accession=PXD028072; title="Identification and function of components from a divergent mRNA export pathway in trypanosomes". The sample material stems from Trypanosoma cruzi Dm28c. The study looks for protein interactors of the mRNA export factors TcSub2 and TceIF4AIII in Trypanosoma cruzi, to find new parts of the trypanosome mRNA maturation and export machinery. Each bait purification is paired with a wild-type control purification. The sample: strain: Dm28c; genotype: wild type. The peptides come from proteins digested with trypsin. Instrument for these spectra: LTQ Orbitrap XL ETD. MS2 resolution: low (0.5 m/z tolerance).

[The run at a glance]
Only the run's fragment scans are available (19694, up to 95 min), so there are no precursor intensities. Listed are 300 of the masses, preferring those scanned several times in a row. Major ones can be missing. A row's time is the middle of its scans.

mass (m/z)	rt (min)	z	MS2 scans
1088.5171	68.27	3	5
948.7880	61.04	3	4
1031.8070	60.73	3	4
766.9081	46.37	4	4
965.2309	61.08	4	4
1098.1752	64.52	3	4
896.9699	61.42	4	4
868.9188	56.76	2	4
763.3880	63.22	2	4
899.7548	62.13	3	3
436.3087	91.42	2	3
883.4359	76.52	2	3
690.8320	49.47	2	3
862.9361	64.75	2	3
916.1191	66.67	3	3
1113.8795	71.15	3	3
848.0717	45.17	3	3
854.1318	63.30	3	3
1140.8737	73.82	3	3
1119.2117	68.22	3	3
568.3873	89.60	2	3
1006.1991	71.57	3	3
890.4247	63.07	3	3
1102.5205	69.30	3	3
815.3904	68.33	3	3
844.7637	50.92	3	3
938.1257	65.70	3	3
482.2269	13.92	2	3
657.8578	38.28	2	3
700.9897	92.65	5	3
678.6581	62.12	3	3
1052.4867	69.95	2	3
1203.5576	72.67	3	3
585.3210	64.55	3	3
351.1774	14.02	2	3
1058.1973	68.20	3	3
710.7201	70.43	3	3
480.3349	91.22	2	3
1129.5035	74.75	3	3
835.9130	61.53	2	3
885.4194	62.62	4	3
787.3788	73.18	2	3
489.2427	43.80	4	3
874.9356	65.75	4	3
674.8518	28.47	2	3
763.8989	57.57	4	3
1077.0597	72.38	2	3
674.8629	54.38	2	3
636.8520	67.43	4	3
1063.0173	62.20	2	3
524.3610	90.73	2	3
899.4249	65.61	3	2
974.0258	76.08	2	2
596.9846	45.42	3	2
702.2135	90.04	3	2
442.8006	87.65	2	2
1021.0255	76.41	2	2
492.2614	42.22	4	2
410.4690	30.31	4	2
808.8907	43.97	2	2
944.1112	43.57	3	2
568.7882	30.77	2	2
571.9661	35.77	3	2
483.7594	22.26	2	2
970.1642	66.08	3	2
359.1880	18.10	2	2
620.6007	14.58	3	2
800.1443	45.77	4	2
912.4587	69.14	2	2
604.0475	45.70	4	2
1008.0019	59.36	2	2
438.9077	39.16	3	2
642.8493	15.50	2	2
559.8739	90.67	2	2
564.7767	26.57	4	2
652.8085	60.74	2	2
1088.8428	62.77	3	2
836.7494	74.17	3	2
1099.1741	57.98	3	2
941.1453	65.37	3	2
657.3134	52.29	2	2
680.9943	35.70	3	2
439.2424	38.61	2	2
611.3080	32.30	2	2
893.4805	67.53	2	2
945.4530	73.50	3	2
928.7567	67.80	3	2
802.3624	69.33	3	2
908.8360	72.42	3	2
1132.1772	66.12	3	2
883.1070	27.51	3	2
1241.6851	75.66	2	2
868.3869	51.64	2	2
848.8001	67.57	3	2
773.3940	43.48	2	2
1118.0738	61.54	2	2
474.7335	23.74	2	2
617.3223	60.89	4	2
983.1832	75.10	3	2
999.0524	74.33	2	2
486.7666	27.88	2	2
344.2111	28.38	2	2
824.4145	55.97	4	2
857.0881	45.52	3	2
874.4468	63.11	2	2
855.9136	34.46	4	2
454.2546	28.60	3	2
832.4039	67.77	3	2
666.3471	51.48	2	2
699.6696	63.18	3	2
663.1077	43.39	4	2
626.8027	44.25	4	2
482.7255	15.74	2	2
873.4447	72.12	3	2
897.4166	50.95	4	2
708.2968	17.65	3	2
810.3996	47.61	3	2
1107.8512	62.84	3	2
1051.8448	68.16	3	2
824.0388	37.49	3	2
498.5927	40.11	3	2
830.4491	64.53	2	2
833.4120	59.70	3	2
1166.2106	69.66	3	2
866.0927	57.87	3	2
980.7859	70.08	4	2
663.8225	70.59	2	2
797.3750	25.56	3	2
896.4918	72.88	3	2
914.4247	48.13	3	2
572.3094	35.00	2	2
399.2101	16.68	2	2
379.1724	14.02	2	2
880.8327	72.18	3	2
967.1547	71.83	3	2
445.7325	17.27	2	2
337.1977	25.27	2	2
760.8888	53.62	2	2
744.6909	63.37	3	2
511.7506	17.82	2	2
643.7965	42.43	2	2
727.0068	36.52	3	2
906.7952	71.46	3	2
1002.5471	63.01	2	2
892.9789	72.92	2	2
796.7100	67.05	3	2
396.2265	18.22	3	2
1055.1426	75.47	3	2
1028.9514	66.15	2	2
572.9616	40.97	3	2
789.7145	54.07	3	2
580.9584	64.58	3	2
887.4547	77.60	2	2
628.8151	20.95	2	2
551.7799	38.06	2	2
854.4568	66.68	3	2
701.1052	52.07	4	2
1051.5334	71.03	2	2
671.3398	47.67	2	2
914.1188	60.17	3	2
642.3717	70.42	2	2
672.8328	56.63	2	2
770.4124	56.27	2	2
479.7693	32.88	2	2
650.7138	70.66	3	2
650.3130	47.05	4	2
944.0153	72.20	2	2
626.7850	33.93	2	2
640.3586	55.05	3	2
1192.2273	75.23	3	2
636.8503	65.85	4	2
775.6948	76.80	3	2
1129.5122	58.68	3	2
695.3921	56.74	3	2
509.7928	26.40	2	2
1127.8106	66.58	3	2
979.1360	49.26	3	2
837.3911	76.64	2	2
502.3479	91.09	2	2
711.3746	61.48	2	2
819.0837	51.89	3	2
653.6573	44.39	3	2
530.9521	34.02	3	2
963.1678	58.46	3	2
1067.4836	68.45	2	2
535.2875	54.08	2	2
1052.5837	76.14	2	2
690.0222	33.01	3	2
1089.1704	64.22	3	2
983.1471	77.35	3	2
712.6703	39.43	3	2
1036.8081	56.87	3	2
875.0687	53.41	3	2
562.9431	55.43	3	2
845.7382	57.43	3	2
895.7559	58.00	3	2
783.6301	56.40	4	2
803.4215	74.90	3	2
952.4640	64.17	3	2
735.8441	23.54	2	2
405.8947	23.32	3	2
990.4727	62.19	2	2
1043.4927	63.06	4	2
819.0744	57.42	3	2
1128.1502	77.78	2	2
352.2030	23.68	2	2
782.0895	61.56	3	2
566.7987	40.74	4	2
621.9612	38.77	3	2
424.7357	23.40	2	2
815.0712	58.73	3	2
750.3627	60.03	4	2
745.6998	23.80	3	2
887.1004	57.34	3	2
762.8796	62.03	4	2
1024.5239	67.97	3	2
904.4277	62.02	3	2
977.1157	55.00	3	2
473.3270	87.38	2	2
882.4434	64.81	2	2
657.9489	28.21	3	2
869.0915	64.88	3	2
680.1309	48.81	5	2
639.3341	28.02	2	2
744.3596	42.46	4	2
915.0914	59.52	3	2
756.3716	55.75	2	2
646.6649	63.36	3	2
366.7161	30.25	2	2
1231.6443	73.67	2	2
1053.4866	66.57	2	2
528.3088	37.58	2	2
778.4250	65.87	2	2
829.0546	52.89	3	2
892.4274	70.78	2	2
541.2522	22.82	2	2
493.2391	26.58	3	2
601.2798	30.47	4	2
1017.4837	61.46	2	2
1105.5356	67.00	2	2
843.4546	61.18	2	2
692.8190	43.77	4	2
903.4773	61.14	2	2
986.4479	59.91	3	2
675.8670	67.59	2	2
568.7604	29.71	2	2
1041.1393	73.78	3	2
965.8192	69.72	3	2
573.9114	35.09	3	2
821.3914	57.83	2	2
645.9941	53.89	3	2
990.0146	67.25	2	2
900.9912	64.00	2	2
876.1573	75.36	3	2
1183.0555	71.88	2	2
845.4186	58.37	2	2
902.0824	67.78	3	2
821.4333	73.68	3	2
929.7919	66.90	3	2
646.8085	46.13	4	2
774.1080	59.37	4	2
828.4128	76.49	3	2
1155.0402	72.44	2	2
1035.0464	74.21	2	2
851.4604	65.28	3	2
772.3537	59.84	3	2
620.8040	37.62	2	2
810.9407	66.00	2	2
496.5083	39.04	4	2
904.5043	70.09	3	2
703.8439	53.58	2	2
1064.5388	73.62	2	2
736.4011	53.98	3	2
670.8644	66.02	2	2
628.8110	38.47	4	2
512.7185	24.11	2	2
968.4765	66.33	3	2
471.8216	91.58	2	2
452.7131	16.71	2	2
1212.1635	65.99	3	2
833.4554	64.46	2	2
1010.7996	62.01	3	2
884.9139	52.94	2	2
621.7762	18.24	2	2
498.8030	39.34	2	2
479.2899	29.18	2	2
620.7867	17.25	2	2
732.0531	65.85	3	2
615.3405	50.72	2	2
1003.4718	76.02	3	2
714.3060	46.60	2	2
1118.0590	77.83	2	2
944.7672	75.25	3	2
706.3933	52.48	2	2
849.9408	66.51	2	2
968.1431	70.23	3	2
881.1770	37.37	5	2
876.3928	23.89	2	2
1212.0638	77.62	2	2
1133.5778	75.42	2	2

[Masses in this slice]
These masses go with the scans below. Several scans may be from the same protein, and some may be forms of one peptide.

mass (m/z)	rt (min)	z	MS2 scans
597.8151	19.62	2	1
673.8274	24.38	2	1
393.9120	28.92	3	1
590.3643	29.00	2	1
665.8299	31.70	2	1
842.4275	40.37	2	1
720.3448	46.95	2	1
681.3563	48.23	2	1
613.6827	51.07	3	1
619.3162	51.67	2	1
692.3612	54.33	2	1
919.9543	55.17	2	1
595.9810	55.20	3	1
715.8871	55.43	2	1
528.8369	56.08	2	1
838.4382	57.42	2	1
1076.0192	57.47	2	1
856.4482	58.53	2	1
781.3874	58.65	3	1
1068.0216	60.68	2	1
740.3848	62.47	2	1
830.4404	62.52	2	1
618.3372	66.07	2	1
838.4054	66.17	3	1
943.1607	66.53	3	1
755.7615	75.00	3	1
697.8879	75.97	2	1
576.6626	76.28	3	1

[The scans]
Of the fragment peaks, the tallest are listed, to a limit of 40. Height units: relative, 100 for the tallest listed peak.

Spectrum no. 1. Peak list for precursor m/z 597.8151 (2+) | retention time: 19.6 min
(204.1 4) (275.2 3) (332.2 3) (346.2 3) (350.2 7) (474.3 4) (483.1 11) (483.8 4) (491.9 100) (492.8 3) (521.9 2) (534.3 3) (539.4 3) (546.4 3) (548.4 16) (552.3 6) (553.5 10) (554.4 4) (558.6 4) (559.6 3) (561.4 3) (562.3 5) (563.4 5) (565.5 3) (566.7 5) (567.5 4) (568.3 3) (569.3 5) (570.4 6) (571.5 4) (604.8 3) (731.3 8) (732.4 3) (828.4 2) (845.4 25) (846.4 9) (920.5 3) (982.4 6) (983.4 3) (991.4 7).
Fragment annotation: y2 +GK 204.1; y3 +A 275.2; y4 +A 346.2; y5 +Q 474.3; y7 +EQ 731.3; y8 +N 845.4; y9 +H 982.4; y9^2 491.9; y10^2 +L 548.4; b3 +VLH 350.2; b8 920.5; b9 +A 991.4; y8-NH3 828.4; b3-H2O 332.2; y7+i 732.4; y8+i 846.4; y9+i 983.4
Sequences that fit: {"VLHNEQQAAGK": 0.99}
Source protein: T-complex protein 1 subunit alpha (C4B63_20g172, A0A2V2VHS0)

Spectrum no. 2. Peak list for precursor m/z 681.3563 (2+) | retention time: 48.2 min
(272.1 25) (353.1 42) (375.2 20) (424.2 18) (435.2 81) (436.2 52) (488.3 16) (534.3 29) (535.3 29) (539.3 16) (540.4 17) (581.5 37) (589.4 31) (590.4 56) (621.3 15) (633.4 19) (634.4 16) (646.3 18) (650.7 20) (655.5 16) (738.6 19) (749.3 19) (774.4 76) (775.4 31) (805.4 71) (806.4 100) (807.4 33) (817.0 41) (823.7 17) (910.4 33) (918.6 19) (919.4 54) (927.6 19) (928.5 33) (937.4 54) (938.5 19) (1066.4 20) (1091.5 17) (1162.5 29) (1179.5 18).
Fragment annotation: y2 +PR 272.1; y3 +Y 435.2; y4 +V 534.3; y5 +V 633.4; y6^2 +D 375.2; y7 +G 805.4; y8 +L 918.6; y10^2 +NE 581.5; b9 927.6; b5-H2O 539.3; b5-NH3 540.4; b9-NH3 910.4
Sequences that fit: {"TVNELGDVVYPR": 0.99}
Source protein: T-complex protein 1 subunit alpha (C4B63_20g172, A0A2V2VHS0)

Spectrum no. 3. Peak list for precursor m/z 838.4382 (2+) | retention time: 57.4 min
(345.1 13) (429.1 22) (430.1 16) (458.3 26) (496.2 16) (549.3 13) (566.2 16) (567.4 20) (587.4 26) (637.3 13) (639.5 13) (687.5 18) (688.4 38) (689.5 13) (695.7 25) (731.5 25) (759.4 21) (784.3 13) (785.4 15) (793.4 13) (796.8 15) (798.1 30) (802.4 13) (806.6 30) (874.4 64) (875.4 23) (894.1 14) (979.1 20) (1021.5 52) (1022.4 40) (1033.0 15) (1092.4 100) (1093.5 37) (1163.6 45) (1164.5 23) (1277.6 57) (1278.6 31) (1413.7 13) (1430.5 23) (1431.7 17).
Fragment annotation: y3 +VAR 345.1; y4 +L 458.3; y5 +E 587.4; y6 +T 688.4; y7 +A 759.4; y8 +D 874.4; y9 +M[Oxidation] 1021.5; y10 +A 1092.4; y11 +A 1163.6; y12 +N 1277.6; y12^2 639.5; y14^2 +AL 731.5; b8 802.4; b5-NH3 496.2; b6-H2O 566.2; b6-NH3 567.4; b7-H2O 637.3; b8-H2O 784.3; b8-NH3 785.4; b14-NH3 1413.7; y6+i 689.5; y8+i 875.4; y9+i 1022.4; y10+i 1093.5; y11+i 1164.5; y12+i 1278.6
Sequences that fit: {"TLALNAAM[Oxidation]DATELVAR": 0.99}
Source protein: T-complex protein 1 subunit alpha (C4B63_20g172, A0A2V2VHS0)

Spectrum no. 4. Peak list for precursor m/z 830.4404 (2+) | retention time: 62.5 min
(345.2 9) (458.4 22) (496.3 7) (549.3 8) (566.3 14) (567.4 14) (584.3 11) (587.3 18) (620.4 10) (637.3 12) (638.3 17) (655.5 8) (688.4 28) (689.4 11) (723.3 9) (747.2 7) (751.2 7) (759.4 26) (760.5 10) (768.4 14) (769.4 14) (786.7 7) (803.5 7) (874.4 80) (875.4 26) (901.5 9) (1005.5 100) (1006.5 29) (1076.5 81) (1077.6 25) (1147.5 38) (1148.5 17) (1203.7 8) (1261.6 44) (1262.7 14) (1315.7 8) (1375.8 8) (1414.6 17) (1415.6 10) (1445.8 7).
Relative to scan 3, this peptide measures about 16.00 Da lighter. Shared peaks include scan 3's y3, y4, y5, y6, y7 and y8. Shifted by that mass, divided by the ion's charge: that scan's y9 to 1005.5, y10 to 1076.5, y11 to 1147.5, y12 to 1261.6, y14^2 to 723.3.
Fragment annotation: y3 +VAR 345.2; y4 +L 458.4; y5 +E 587.3; y6 +T 688.4; y7 +A 759.4; y8 +D 874.4; y9 +M 1005.5; y10 +A 1076.5; y11 +A 1147.5; y12 +N 1261.6; y14 +AL 1445.8; y14^2 723.3; b6 584.3; b7 +A 655.5; b9 +MD 901.5; b13 1315.7; b14 +V 1414.6; b5-NH3 496.3; b6-H2O 566.3; b6-NH3 567.4; b7-H2O 637.3; b7-NH3 638.3; b8-H2O 768.4; b8-NH3 769.4; y6+i 689.4; y7+i 760.5; y8+i 875.4; y9+i 1006.5; y10+i 1077.6; y11+i 1148.5; y12+i 1262.7; b14+i 1415.6
Sequences that fit: {"TLALNAAMDATELVAR": 0.99}
Source protein: T-complex protein 1 subunit alpha (C4B63_20g172, A0A2V2VHS0)

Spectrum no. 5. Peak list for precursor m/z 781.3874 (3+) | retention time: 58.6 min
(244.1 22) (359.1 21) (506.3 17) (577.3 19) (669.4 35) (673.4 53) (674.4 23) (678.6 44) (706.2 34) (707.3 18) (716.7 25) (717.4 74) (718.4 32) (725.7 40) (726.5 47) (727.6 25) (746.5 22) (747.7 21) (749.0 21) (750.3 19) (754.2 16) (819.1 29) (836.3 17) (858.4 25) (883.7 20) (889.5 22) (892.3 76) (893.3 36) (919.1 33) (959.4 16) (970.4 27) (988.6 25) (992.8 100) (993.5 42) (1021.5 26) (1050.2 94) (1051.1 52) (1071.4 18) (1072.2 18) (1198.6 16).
Fragment annotation: y2 +PK 244.1; y3 +D 359.1; y4 +F 506.3; y5 +A 577.3; y6 +E 706.2; y8 +GE 892.3; y9 +E 1021.5; y20^2 1071.4; b15^2 754.2; b16^2 +E 819.1; b17^2 +E 883.7; b18^2 +A 919.1; b19^2 +F 992.8; b20^2 +D 1050.2; b10-H2O 988.6; b14^2 or y13^2 725.7; y6+i 707.3
Sequences that fit: {"VTGAQVVHTLSDLEGEEAFDPK": 0.90}
Source protein: T-complex protein 1 subunit alpha (C4B63_20g172, A0A2V2VHS0)

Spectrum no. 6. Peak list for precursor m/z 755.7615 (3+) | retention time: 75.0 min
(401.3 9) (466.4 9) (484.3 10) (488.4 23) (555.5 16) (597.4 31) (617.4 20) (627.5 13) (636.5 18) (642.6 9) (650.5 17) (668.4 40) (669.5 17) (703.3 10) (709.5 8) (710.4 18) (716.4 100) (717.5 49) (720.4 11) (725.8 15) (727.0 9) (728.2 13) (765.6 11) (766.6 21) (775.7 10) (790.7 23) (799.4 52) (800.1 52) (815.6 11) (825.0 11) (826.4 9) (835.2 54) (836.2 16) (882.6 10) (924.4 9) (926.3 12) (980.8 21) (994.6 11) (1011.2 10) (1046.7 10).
Fragment annotation: y3 +ILR 401.3; y4 +S 488.4; y5 +E 617.4; y6 +V 716.4; y7 +V 815.6; y11^2 636.5; y14^2 +PQT 799.4; y15^2 +A 835.2; b5 484.3; b6 +I 597.4; b7 +A 668.4; b8 +P 765.6; b10 +QT 994.6; b14^2 725.8; b15^2 +V 775.7; b16^2 +V 825.0; y11-H2O^2 627.5; y19-H2O^2 1011.2; b7-H2O 650.5; b15-H2O^2 766.6; b19-H2O^2 980.8; b7+i 669.5; y6+i 717.5
Sequences that fit: {"LLSGLIAPQTPEETVVESILR": 0.99}
Source protein: Uncharacterized protein (TCDM_05787, V5AXX8)

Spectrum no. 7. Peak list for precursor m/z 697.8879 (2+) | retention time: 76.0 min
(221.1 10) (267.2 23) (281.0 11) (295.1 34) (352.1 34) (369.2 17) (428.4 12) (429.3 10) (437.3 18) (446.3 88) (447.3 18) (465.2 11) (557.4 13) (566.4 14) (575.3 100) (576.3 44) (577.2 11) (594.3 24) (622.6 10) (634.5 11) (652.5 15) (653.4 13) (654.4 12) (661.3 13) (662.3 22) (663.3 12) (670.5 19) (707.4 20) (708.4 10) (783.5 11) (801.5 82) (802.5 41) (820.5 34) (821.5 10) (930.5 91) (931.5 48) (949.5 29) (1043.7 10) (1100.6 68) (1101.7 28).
Fragment annotation: y4 446.3; y5 +E 575.3; y7 +LI 801.5; y8 +E 930.5; y9 +L 1043.7; y10 +G 1100.6; b2 +FF 295.1; b3 +G 352.1; b4 +L 465.2; b5 +E 594.3; b6 +L 707.4; b7 +I 820.5; b8 +E 949.5; y6-H2O 670.5; y7-H2O 783.5; a2 267.2; a4 437.3; a5 566.4; y5+i 576.3; b6+i 708.4; y7+i 802.5; b7+i 821.5; y8+i 931.5; y10+i 1101.7
Sequences that fit: {"FFGLELIEGTLR": 0.99}
Source protein: T-complex protein 1 subunit alpha (C4B63_20g172, A0A2V2VHS0)

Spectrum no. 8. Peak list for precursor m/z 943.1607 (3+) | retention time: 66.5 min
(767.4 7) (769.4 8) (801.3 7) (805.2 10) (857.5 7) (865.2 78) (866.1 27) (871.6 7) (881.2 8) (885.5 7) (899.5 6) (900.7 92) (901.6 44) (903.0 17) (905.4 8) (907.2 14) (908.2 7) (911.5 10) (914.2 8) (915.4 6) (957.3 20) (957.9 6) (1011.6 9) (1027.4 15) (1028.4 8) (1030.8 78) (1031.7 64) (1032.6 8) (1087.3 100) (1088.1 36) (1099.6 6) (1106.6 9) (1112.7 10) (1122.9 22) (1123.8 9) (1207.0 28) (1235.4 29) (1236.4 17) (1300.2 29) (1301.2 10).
Fragment annotation: y10 1011.6; y11 +T 1112.7; y16^2 865.2; y17^2 +A 900.7; y19^2 +FL 1030.8; y20^2 +L 1087.3; y21^2 +A 1122.9; y23^2 +PA 1207.0; y24^2 +G 1235.4; y25^2 +E 1300.2; b8 767.4; b10 +FL 1027.4; b17-H2O^2 899.5; y18^2 or b18^2 957.3; b10+i 1028.4
Sequences that fit: {"VEEGPAALFLAPNEEFTPISLSGGRPK picked at isotope +1": 0.85}
Source protein: Major vault protein (TCDM_04639, V5B0K2)

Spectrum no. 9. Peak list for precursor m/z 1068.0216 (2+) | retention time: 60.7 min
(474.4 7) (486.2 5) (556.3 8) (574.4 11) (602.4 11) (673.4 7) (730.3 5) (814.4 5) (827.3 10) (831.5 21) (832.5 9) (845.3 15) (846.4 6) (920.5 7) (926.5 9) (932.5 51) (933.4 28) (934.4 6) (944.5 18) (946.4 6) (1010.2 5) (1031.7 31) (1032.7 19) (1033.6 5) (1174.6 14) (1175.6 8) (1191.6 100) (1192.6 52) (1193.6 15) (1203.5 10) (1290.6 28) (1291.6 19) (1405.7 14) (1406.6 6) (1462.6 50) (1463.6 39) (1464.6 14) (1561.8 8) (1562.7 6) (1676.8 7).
Fragment annotation: y4 474.4; y6 +GA 602.4; y8 +ND 831.5; y9 +T 932.5; y10 +V 1031.7; y11 +C[Carbamidomethyl] 1191.6; y12 +V 1290.6; y13 +D 1405.7; y14 +G 1462.6; y15 +V 1561.8; y16 +D 1676.8; y18^2 +VD 946.4; b5 574.4; b6 +V 673.4; b7 +G 730.3; b8 +D 845.3; b9 +V 944.5; b11 +C[Carbamidomethyl]V 1203.5; y8-NH3 814.4; y11-NH3 1174.6; b5-H2O 556.3; b8-H2O 827.3; b9-H2O 926.5; y8+i 832.5; b8+i 846.4; y9+i 933.4; y10+i 1032.7; y11-NH3+i 1175.6; y11+i 1192.6; y12+i 1291.6; y13+i 1406.6; y14+i 1463.6
Sequences that fit: {"MLVDDVGDVC[Carbamidomethyl]VTNDGATILK": 0.99}
Source protein: T-complex protein 1 subunit alpha (C4B63_20g172, A0A2V2VHS0)

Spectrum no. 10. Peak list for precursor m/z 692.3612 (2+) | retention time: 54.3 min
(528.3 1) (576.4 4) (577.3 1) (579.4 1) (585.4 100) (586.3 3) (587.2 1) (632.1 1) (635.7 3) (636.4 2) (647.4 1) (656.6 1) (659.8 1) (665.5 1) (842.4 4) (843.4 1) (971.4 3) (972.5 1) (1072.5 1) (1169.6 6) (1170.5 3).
Fragment annotation: y7 842.4; y8 +E 971.4; y10 +PT 1169.6; y10^2 585.4; y11^2 +T 635.7; y10-H2O^2 576.4; y7+i 843.4; y8+i 972.5; y10+i 1170.5
Sequences that fit: {"ITPTEFNSFISK": 0.90}
Source protein: Serine/threonine-protein phosphatase (TCDM_07271, V5BAC7)

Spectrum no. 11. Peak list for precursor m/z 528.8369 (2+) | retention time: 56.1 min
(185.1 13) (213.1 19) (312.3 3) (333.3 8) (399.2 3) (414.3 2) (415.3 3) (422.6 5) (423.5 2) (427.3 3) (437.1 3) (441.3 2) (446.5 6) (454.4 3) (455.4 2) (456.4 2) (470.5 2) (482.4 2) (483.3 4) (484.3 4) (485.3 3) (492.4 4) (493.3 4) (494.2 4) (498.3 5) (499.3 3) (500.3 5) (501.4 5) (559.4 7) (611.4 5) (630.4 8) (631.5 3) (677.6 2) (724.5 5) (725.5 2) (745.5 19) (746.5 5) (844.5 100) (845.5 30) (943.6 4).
Fragment annotation: y3 +SVK 333.3; y4 +L 446.5; y5 +I 559.4; y6 +A 630.4; y7 +D 745.5; y8 +V 844.5; y9 +V 943.6; b2 +IV 213.1; b3 +V 312.3; b4 +D 427.3; b5 +A 498.3; b6 +I 611.4; b7 +L 724.5; a2 185.1; a4 399.2; y6+i 631.5; b7+i 725.5; y7+i 746.5; y8+i 845.5
Sequences that fit: {"IVVDAILSVK": 0.99}
Source protein: T-complex protein 1 subunit alpha (C4B63_20g172, A0A2V2VHS0)

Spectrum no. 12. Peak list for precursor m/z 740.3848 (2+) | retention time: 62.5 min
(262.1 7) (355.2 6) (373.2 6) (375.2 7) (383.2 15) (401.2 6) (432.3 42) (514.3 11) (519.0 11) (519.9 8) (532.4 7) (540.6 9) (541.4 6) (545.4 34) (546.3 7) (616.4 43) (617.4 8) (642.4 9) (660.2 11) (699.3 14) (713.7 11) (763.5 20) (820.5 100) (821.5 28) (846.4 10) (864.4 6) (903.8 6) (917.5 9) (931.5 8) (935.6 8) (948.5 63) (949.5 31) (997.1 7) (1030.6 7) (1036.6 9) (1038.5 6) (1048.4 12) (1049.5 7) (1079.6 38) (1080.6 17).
Fragment annotation: y2 +SR 262.1; y3 +L 375.2; y4 +G 432.3; y5 +L 545.4; y6 +A 616.4; y7 +F 763.5; y8 +G 820.5; y9 +Q 948.5; y10 +M 1079.6; y10^2 540.6; b4 401.2; b5 +M 532.4; b6 +Q 660.2; b8 +GF 864.4; b9 +A 935.6; b10 +L 1048.4; y9-NH3 931.5; b4-H2O 383.2; b5-H2O 514.3; b6-H2O 642.4; b7-H2O 699.3; b8-H2O 846.4; b9-H2O 917.5; b10-H2O 1030.6; a4 373.2; y5+i 546.3; y6+i 617.4; y8+i 821.5; y9+i 949.5; b10+i 1049.5; y10+i 1080.6
Sequences that fit: {"ESALMQGFALGLSR": 0.99}
Source protein: T-complex protein 1 subunit alpha (C4B63_20g172, A0A2V2VHS0)

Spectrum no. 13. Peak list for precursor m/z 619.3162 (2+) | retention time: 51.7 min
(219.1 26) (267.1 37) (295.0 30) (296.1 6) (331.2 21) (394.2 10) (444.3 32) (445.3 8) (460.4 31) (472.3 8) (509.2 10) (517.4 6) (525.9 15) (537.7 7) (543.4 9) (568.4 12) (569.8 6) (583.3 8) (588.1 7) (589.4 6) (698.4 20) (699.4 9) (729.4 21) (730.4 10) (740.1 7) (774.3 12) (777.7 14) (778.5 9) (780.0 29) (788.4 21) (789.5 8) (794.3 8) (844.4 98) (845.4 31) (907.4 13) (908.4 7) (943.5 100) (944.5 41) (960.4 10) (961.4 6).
Fragment annotation: y3 +GVR 331.2; y4 +L 444.3; y5 +V 543.4; y7 +EG 729.4; y8 +D 844.4; y9 +V 943.5; y9^2 472.3; y10^2 +M 537.7; b2 +YM 295.0; b3 +V 394.2; b4 +D 509.2; b7 +EGV 794.3; b8 +L 907.4; y6-NH3 583.3; a2 267.1; y4+i 445.3; y7+i 730.4; y8+i 845.4; b8+i 908.4; y9+i 944.5
Sequences that fit: {"YMVDEGVLGVR": 0.99}
Source protein: T-complex protein 1 subunit alpha (C4B63_20g172, A0A2V2VHS0)

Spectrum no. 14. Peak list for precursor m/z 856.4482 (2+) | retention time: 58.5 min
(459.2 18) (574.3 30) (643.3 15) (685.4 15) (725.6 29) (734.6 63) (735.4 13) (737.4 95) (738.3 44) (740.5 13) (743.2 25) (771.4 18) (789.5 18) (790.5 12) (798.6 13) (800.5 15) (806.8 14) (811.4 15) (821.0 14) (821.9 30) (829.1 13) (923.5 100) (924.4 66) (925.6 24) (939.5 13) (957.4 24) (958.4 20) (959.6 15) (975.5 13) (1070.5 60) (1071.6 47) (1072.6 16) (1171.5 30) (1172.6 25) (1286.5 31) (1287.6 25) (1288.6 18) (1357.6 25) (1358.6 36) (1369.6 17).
Fragment annotation: y5 459.2; y6 +D 574.3; y7 +Y 737.4; y9 +SV 923.5; y10 +F 1070.5; y11 +T 1171.5; y12 +D 1286.5; y13 +A 1357.6; b7 789.5; b9 +SV 975.5; b7-H2O 771.4; b9-H2O 957.4; y7+i 738.3; y9+i 924.4; y10+i 1071.6; y11+i 1172.6; y12+i 1287.6
Sequences that fit: {"LLQADTFSVYDAGALK": 0.99}
Source protein: Major vault protein (TCDM_04639, V5B0K2)

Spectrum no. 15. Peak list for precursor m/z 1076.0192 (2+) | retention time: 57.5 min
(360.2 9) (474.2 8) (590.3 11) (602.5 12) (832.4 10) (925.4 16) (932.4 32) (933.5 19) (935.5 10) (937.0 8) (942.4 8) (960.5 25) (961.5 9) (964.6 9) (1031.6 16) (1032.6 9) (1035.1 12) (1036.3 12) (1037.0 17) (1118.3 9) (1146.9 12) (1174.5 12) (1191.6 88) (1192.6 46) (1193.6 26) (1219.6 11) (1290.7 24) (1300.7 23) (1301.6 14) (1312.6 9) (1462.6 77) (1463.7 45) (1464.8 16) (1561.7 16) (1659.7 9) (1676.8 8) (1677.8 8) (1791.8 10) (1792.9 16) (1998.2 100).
Compared with scan 9, the neutral mass is about 16.00 Da heavier. The peaks in common include that scan's y4, y6, y10, y11, y12, y14, y15 and y16. Shifted by that mass: scan 9's b5 to 590.3, b9 to 960.5, b11 to 1219.6.
Fragment annotation: y4 474.2; y6 +GA 602.5; y10 1031.6; y11 +C[Carbamidomethyl] 1191.6; y12 +V 1290.7; y14 +GD 1462.6; y15 +V 1561.7; y16 +D 1676.8; y17 +D 1791.8; b3 +M[Oxidation]LV 360.2; b5 +DD 590.3; b9 960.5; b11 +C[Carbamidomethyl]V 1219.6; y11-NH3 1174.5; y18-H2O^2 937.0; b9-H2O 942.4; b16-H2O 1659.7; y9 or a9 932.4; b9+i 961.5; y10+i 1032.6; y11+i 1192.6; y14+i 1463.7
Sequences that fit: {"M[Oxidation]LVDDVGDVC[Carbamidomethyl]VTNDGATILK": 0.99}
Source protein: T-complex protein 1 subunit alpha (C4B63_20g172, A0A2V2VHS0)

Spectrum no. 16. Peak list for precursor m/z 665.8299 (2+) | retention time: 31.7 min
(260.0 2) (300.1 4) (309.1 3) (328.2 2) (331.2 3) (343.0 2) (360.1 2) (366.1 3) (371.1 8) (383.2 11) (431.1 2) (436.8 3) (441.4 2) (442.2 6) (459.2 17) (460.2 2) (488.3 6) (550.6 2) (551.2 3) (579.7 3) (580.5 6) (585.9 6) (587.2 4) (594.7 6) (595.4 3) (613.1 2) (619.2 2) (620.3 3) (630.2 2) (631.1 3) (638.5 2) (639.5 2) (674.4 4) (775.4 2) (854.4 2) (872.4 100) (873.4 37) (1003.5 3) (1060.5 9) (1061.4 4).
Fragment annotation: y3 +NAR 360.1; y4 +Q 488.3; y5 +V 587.2; y6 +S 674.4; y7 +T 775.4; y8 +P 872.4; y8^2 436.8; y9 +M 1003.5; y10 +G 1060.5; b4 328.2; b5 +M 459.2; y8-H2O 854.4; b5-NH3 442.2; a4 300.1; a5 431.1; b5+i 460.2; y8+i 873.4; y10+i 1061.4
Sequences that fit: {"AAQGMPTSVQNAR": 0.99}
Source protein: T-complex protein 1 subunit alpha (C4B63_20g172, A0A2V2VHS0)

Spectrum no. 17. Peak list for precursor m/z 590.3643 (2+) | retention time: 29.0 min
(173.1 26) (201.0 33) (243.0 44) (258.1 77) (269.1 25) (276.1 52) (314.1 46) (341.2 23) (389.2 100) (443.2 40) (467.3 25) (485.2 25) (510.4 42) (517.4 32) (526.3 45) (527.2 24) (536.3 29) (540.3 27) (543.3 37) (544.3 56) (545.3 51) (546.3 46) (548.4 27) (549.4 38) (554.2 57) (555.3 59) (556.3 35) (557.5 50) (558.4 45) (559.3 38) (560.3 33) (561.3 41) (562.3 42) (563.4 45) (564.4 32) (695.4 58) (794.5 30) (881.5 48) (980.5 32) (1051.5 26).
Fragment annotation: y3 +HGK 341.2; y6 +LLQ 695.4; y7 +V 794.5; y8 +S 881.5; y9 +V 980.5; y10 +A 1051.5; y10^2 526.3; b5 485.2; b5-H2O 467.3
Sequences that fit: {"KAVSVLLQHGK": 0.99}
Source protein: T-complex protein 1 subunit alpha (C4B63_20g172, A0A2V2VHS0)

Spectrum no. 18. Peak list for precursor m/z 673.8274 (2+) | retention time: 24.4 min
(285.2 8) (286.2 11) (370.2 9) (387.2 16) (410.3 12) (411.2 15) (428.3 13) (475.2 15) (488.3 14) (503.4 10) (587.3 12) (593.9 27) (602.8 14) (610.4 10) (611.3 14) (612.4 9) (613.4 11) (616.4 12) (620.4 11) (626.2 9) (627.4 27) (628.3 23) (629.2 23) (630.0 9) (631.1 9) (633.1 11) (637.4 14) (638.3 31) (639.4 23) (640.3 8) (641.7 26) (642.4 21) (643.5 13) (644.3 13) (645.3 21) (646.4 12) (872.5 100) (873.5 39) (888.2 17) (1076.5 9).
Relative to scan 16, this peptide measures about 16.00 Da heavier. The peaks in common include scan 16's y4, y5 and y8. Shifted by that mass: scan 16's b5 to 475.2, y10 to 1076.5.
Fragment annotation: y4 488.3; y5 +V 587.3; y8 +PTS 872.5; y10 +GM[Oxidation] 1076.5; y11^2 +Q 602.8; y12^2 +A 638.3; b5 475.2; y8+i 873.5
Sequences that fit: {"AAQGM[Oxidation]PTSVQNAR": 0.99}
Source protein: T-complex protein 1 subunit alpha (C4B63_20g172, A0A2V2VHS0)

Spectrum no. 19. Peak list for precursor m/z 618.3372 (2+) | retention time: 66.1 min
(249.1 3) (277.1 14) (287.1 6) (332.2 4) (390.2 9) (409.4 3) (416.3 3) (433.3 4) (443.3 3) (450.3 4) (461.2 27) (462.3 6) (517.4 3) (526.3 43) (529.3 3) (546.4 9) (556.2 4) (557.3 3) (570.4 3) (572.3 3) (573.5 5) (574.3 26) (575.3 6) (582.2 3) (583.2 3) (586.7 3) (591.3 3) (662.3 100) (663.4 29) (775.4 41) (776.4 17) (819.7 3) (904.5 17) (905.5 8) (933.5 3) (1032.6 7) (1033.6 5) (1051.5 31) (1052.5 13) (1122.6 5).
Fragment annotation: y4 450.3; y6 +PD 662.3; y7 +L 775.4; y8 +E 904.5; y9 +F 1051.5; y9^2 526.3; y10 +A 1122.6; b3 +IAF 332.2; b4 +E 461.2; b5 +L 574.3; b8 +PDF 933.5; b9 +V 1032.6; b4-H2O 443.3; b5-H2O 556.2; a5 546.4; b4+i 462.3; b5+i 575.3; y6+i 663.4; y7+i 776.4; y8+i 905.5; y9+i 1052.5
Sequences that fit: {"IAFELPDFVGK": 0.99}
Source protein: Major vault protein (TCDM_04639, V5B0K2)

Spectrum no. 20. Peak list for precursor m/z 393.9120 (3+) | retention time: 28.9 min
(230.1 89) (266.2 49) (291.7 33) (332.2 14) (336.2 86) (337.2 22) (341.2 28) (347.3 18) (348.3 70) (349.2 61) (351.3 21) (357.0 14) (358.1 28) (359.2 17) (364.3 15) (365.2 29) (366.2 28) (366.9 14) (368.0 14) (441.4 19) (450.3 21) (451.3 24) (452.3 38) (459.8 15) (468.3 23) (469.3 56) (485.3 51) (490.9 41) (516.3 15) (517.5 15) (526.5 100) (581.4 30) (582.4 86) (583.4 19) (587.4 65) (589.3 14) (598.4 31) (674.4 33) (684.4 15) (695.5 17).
Same neutral mass as scan 17, in a different charge state and at about the same time. Recurring here: scan 17's b5, y3, y6 and y10^2.
Fragment annotation: y3 +HGK 341.2; y4 +Q 469.3; y5 +L 582.4; y5^2 291.7; y6 +L 695.5; y6^2 348.3; y8^2 +SV 441.4; y9^2 +V 490.9; y10^2 +A 526.5; b5 485.3; b6 +L 598.4; y4-H2O 451.3; b7-H2O^2 347.3; b10^2 or y10-H2O^2 517.5; y5+i 583.4
Sequences that fit: {"KAVSVLLQHGK": 0.99}
Source protein: T-complex protein 1 subunit alpha (C4B63_20g172, A0A2V2VHS0)

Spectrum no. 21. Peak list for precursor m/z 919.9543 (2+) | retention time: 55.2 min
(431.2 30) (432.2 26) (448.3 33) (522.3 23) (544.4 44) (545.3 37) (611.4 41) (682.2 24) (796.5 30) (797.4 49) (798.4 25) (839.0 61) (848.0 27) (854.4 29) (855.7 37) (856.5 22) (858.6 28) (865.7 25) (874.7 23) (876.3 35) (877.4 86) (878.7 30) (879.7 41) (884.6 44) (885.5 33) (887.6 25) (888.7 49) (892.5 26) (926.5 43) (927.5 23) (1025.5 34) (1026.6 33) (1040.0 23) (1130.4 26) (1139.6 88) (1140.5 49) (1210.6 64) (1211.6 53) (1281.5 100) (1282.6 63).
Fragment annotation: y4 448.3; y5 +Y 611.4; y8 +SDL 926.5; y9 +V 1025.5; y10 +N 1139.6; y11 +A 1210.6; y12 +A 1281.5; y16^2 855.7; a4 or y4-NH3 431.2; y8+i 927.5; y10+i 1140.5; y11+i 1211.6; y12+i 1282.6
Sequences that fit: {"ELESVAANVSDLYATEK": 0.99}
Source protein: Uncharacterized protein (TCDM_05787, V5AXX8)

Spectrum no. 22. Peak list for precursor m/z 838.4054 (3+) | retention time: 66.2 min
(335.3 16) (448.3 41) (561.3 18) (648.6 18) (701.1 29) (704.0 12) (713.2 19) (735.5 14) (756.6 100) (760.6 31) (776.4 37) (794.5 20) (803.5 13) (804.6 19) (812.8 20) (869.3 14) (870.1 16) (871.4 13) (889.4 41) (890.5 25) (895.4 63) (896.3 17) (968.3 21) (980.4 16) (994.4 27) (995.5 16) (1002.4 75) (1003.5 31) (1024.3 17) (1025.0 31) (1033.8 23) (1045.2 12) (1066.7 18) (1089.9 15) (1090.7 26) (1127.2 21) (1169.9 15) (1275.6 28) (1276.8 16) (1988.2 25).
Fragment annotation: y2 +C[Carbamidomethyl]R 335.3; y3 +I 448.3; y4 +I 561.3; y5 +S 648.6; y6 +S 735.5; y7 +C[Carbamidomethyl] 895.4; y8 +V 994.4; y13^2 713.2; y14^2 +S 756.6; y15^2 +I 812.8; y16^2 +I 869.3; y20^2 1090.7; b7 776.4; b8 +I 889.4; b9 +I 1002.4; b15^2 760.6; b20^2 1033.8; b22^2 +IC[Carbamidomethyl] 1169.9; y13-H2O^2 704.0; b8-H2O 871.4; b8+i 890.5; y7+i 896.3; y8+i 995.5; b9+i 1003.5
Sequences that fit: {"FGEDDVIIISGTSNAVC[Carbamidomethyl]SSIIC[Carbamidomethyl]R": 0.99}
Source protein: T-complex protein 1 subunit alpha (C4B63_20g172, A0A2V2VHS0)

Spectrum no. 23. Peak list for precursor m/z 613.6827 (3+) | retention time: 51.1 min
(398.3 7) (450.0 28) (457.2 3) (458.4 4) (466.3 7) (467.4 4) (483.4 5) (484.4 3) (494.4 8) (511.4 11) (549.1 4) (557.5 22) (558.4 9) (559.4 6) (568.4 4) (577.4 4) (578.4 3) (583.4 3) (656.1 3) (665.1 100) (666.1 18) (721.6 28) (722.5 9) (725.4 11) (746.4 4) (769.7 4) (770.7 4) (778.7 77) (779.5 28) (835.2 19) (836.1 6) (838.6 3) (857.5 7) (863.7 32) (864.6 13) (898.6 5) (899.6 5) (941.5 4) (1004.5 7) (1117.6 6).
Fragment annotation: y8 898.6; y8^2 450.0; y12^2 665.1; y13^2 +I 721.6; y14^2 +N 778.7; y15^2 +I 835.2; y16^2 +G 863.7; b4 398.3; b5 +I 511.4; b7 +TI 725.4; b9 +TD 941.5; b5-NH3 494.4; a5 483.4
Sequences that fit: {"LGINITITDPNKAEAIR": 0.99}
Source protein: T-complex protein 1 subunit alpha (C4B63_20g172, A0A2V2VHS0)

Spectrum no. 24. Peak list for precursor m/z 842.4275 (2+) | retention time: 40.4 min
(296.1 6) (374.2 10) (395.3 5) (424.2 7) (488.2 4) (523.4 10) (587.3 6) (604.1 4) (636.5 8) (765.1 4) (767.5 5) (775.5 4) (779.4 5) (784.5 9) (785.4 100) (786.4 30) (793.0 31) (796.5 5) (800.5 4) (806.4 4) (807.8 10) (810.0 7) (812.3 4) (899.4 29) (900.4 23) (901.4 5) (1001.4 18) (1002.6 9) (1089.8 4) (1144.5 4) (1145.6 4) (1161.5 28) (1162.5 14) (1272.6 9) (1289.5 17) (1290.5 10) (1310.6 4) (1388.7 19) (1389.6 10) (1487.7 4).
Fragment annotation: y3 +AQR 374.2; y5 +NV 587.3; y7 +PT 785.4; y9 +TD 1001.4; y10 +C[Carbamidomethyl] 1161.5; y11 +Q 1289.5; y12 +V 1388.7; y13 +V 1487.7; y14^2 +P 793.0; b3 +VPV 296.1; b4 +V 395.3; b5 +Q 523.4; b7 +C[Carbamidomethyl]T 784.5; b8 +D 899.4; b12 1310.6; y10-NH3 1144.5; y11-NH3 1272.6; y11-H2O^2 636.5; y7+i 786.4; y9+i 1002.6; y10-NH3+i 1145.6; y10+i 1162.5; y11+i 1290.5; y12+i 1389.6
Sequences that fit: {"VPVVQC[Carbamidomethyl]TDPTNVAQR": 0.99}
Source protein: Serine/threonine-protein phosphatase (TCDM_07271, V5BAC7)

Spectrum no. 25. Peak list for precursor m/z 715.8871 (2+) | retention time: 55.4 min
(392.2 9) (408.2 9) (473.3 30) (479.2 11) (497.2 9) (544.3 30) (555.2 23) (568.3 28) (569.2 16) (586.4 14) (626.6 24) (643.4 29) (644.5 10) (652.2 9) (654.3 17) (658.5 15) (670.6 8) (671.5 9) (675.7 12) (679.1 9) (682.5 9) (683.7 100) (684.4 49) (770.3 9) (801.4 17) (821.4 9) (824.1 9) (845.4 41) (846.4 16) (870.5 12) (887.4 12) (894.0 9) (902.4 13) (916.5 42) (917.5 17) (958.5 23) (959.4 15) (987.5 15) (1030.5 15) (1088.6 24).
Fragment annotation: y4 473.3; y5 +A 544.3; y6 +V 643.4; y8 +MA 845.4; y9 +A 916.5; y10 +A 987.5; y11 +T 1088.6; b9 887.4; b10 +A 958.5; b5-H2O 497.2; b6-H2O 568.3; b8-H2O 770.3; b9-NH3 870.5; y6+i 644.5; y8+i 846.4; y9+i 917.5; b10+i 959.4
Sequences that fit: {"ENVTAAMAVANIVK": 0.99}
Source protein: T-complex protein 1 subunit alpha (C4B63_20g172, A0A2V2VHS0)

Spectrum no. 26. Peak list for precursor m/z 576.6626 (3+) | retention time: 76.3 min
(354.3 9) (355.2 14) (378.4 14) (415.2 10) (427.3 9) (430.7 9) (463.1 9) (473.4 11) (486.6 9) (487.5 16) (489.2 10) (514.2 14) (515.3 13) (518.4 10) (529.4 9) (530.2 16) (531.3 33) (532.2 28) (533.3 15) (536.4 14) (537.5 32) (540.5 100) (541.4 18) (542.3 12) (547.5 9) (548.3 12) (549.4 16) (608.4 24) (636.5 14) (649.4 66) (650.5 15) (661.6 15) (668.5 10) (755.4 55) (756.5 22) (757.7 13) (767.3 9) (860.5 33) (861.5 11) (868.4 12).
Fragment annotation: y5 608.4; y6 +F 755.4; y6^2 378.4; y7 +I 868.4; y9^2 +PN 540.5; b5 536.4; b6 +L 649.4; b8 +PN 860.5; b9^2 +I 487.5; b12^2 +FNT 668.5; b6+i 650.5; y6+i 756.5; b8+i 861.5
Sequences that fit: {"VPPELLPNIFNTVFK": 0.90}
Source protein: Serine/threonine-protein phosphatase (TCDM_07271, V5BAC7)

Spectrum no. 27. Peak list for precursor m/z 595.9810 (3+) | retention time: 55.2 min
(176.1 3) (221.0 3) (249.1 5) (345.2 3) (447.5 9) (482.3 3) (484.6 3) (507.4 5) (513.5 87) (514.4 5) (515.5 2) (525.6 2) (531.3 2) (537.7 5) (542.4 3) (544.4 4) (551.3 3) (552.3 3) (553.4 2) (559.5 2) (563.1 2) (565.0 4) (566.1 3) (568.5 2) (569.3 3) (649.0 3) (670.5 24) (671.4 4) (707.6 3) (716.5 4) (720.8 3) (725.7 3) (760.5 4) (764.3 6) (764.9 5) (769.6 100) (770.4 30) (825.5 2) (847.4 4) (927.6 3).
Fragment annotation: y13^2 670.5; y15^2 +PT 769.6; y15^3 513.5; b2 +FT 249.1; b5 +PTP 544.4; b4 or y13^3 447.5
Sequences that fit: {"FTPTPVASLGIFHDGAR": 0.70}
Source protein: Uncharacterized protein (TCDM_05787, V5AXX8), if the peptide is right

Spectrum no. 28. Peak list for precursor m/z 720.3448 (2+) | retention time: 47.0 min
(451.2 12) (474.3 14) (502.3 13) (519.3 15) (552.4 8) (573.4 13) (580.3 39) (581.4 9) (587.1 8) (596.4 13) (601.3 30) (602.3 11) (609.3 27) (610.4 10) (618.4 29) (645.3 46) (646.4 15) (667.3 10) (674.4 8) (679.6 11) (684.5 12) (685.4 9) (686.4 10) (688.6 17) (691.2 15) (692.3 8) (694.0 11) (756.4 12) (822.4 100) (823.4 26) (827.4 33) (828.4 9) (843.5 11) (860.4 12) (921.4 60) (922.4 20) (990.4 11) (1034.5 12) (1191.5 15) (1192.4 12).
Fragment annotation: y3 +M[Oxidation]ER 451.2; y4 +E 580.3; y6 +LE 822.4; y7 +V 921.4; y8 +L 1034.5; b5 519.3; b6 +V 618.4; b8 +LE 860.4; b5-NH3 502.3; b6-NH3 601.3; b8-NH3 843.5; y4+i 581.4; b6-NH3+i 602.3; y6+i 823.4; y7+i 922.4
Sequences that fit: {"GANYLVLEEM[Oxidation]ER": 0.99}
Source protein: T-complex protein 1 subunit alpha (C4B63_20g172, A0A2V2VHS0)

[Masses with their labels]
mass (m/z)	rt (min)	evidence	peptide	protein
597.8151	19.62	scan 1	VLHNEQQAAGK	T-complex protein 1 subunit alpha (A0A2V2VHS0)
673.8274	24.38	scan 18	AAQGM[Oxidation]PTSVQNAR	T-complex protein 1 subunit alpha (A0A2V2VHS0)
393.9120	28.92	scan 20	KAVSVLLQHGK	T-complex protein 1 subunit alpha (A0A2V2VHS0)
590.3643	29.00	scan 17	KAVSVLLQHGK	T-complex protein 1 subunit alpha (A0A2V2VHS0)
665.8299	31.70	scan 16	AAQGMPTSVQNAR	T-complex protein 1 subunit alpha (A0A2V2VHS0)
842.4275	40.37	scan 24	VPVVQC[Carbamidomethyl]TDPTNVAQR	Serine/threonine-protein phosphatase (V5BAC7)
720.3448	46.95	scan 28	GANYLVLEEM[Oxidation]ER	T-complex protein 1 subunit alpha (A0A2V2VHS0)
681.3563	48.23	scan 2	TVNELGDVVYPR	T-complex protein 1 subunit alpha (A0A2V2VHS0)
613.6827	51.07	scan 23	LGINITITDPNKAEAIR	T-complex protein 1 subunit alpha (A0A2V2VHS0)
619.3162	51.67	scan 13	YMVDEGVLGVR	T-complex protein 1 subunit alpha (A0A2V2VHS0)
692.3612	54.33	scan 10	ITPTEFNSFISK	Serine/threonine-protein phosphatase (V5BAC7)
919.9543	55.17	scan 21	ELESVAANVSDLYATEK	Uncharacterized protein (V5AXX8)
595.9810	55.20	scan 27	FTPTPVASLGIFHDGAR (uncertain)	Uncharacterized protein (V5AXX8), if the peptide is right
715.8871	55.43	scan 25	ENVTAAMAVANIVK	T-complex protein 1 subunit alpha (A0A2V2VHS0)
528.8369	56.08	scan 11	IVVDAILSVK	T-complex protein 1 subunit alpha (A0A2V2VHS0)
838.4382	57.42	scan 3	TLALNAAM[Oxidation]DATELVAR	T-complex protein 1 subunit alpha (A0A2V2VHS0)
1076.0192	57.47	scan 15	M[Oxidation]LVDDVGDVC[Carbamidomethyl]VTNDGATILK	T-complex protein 1 subunit alpha (A0A2V2VHS0)
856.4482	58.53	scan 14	LLQADTFSVYDAGALK	Major vault protein (V5B0K2)
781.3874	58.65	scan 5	VTGAQVVHTLSDLEGEEAFDPK	T-complex protein 1 subunit alpha (A0A2V2VHS0)
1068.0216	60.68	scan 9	MLVDDVGDVC[Carbamidomethyl]VTNDGATILK	T-complex protein 1 subunit alpha (A0A2V2VHS0)
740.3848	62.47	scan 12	ESALMQGFALGLSR	T-complex protein 1 subunit alpha (A0A2V2VHS0)
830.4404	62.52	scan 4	TLALNAAMDATELVAR	T-complex protein 1 subunit alpha (A0A2V2VHS0)
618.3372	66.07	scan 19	IAFELPDFVGK	Major vault protein (V5B0K2)
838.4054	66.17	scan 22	FGEDDVIIISGTSNAVC[Carbamidomethyl]SSIIC[Carbamidomethyl]R	T-complex protein 1 subunit alpha (A0A2V2VHS0)
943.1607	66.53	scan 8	VEEGPAALFLAPNEEFTPISLSGGRPK picked at isotope +1	Major vault protein (V5B0K2)
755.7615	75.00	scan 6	LLSGLIAPQTPEETVVESILR	Uncharacterized protein (V5AXX8)
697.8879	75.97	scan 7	FFGLELIEGTLR	T-complex protein 1 subunit alpha (A0A2V2VHS0)
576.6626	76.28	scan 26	VPPELLPNIFNTVFK	Serine/threonine-protein phosphatase (V5BAC7)

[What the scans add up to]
- Scans 1, 2, 3, 4, 5, 7, 9, 11, 12, 13, 15, 16, 17, 18, 20, 22, 23, 25 and 28: 15 peptides of T-complex protein 1 subunit alpha (C4B63_20g172, A0A2V2VHS0). These scans cover residues 24-37, 48-67, 175-207, 211-237, 252-268, 303-313, 326-347, 360-394, 455-470, 473-483 and 490-501 of its 547 residues.
- Scans 6 and 21: 2 peptides of Uncharacterized protein (TCDM_05787, V5AXX8). These scans cover residues 393-409 and 729-749 of its 999 residues. Scan 27 may belong here too.
- Scans 8, 14 and 19: 3 peptides of Major vault protein (TCDM_04639, V5B0K2). These scans cover residues 439-454, 490-516 and 568-578 of its 857 residues.
- Scans 10, 24 and 26: 3 peptides of Serine/threonine-protein phosphatase (TCDM_07271, V5BAC7). These scans cover residues 121-147 and 488-502 of its 637 residues.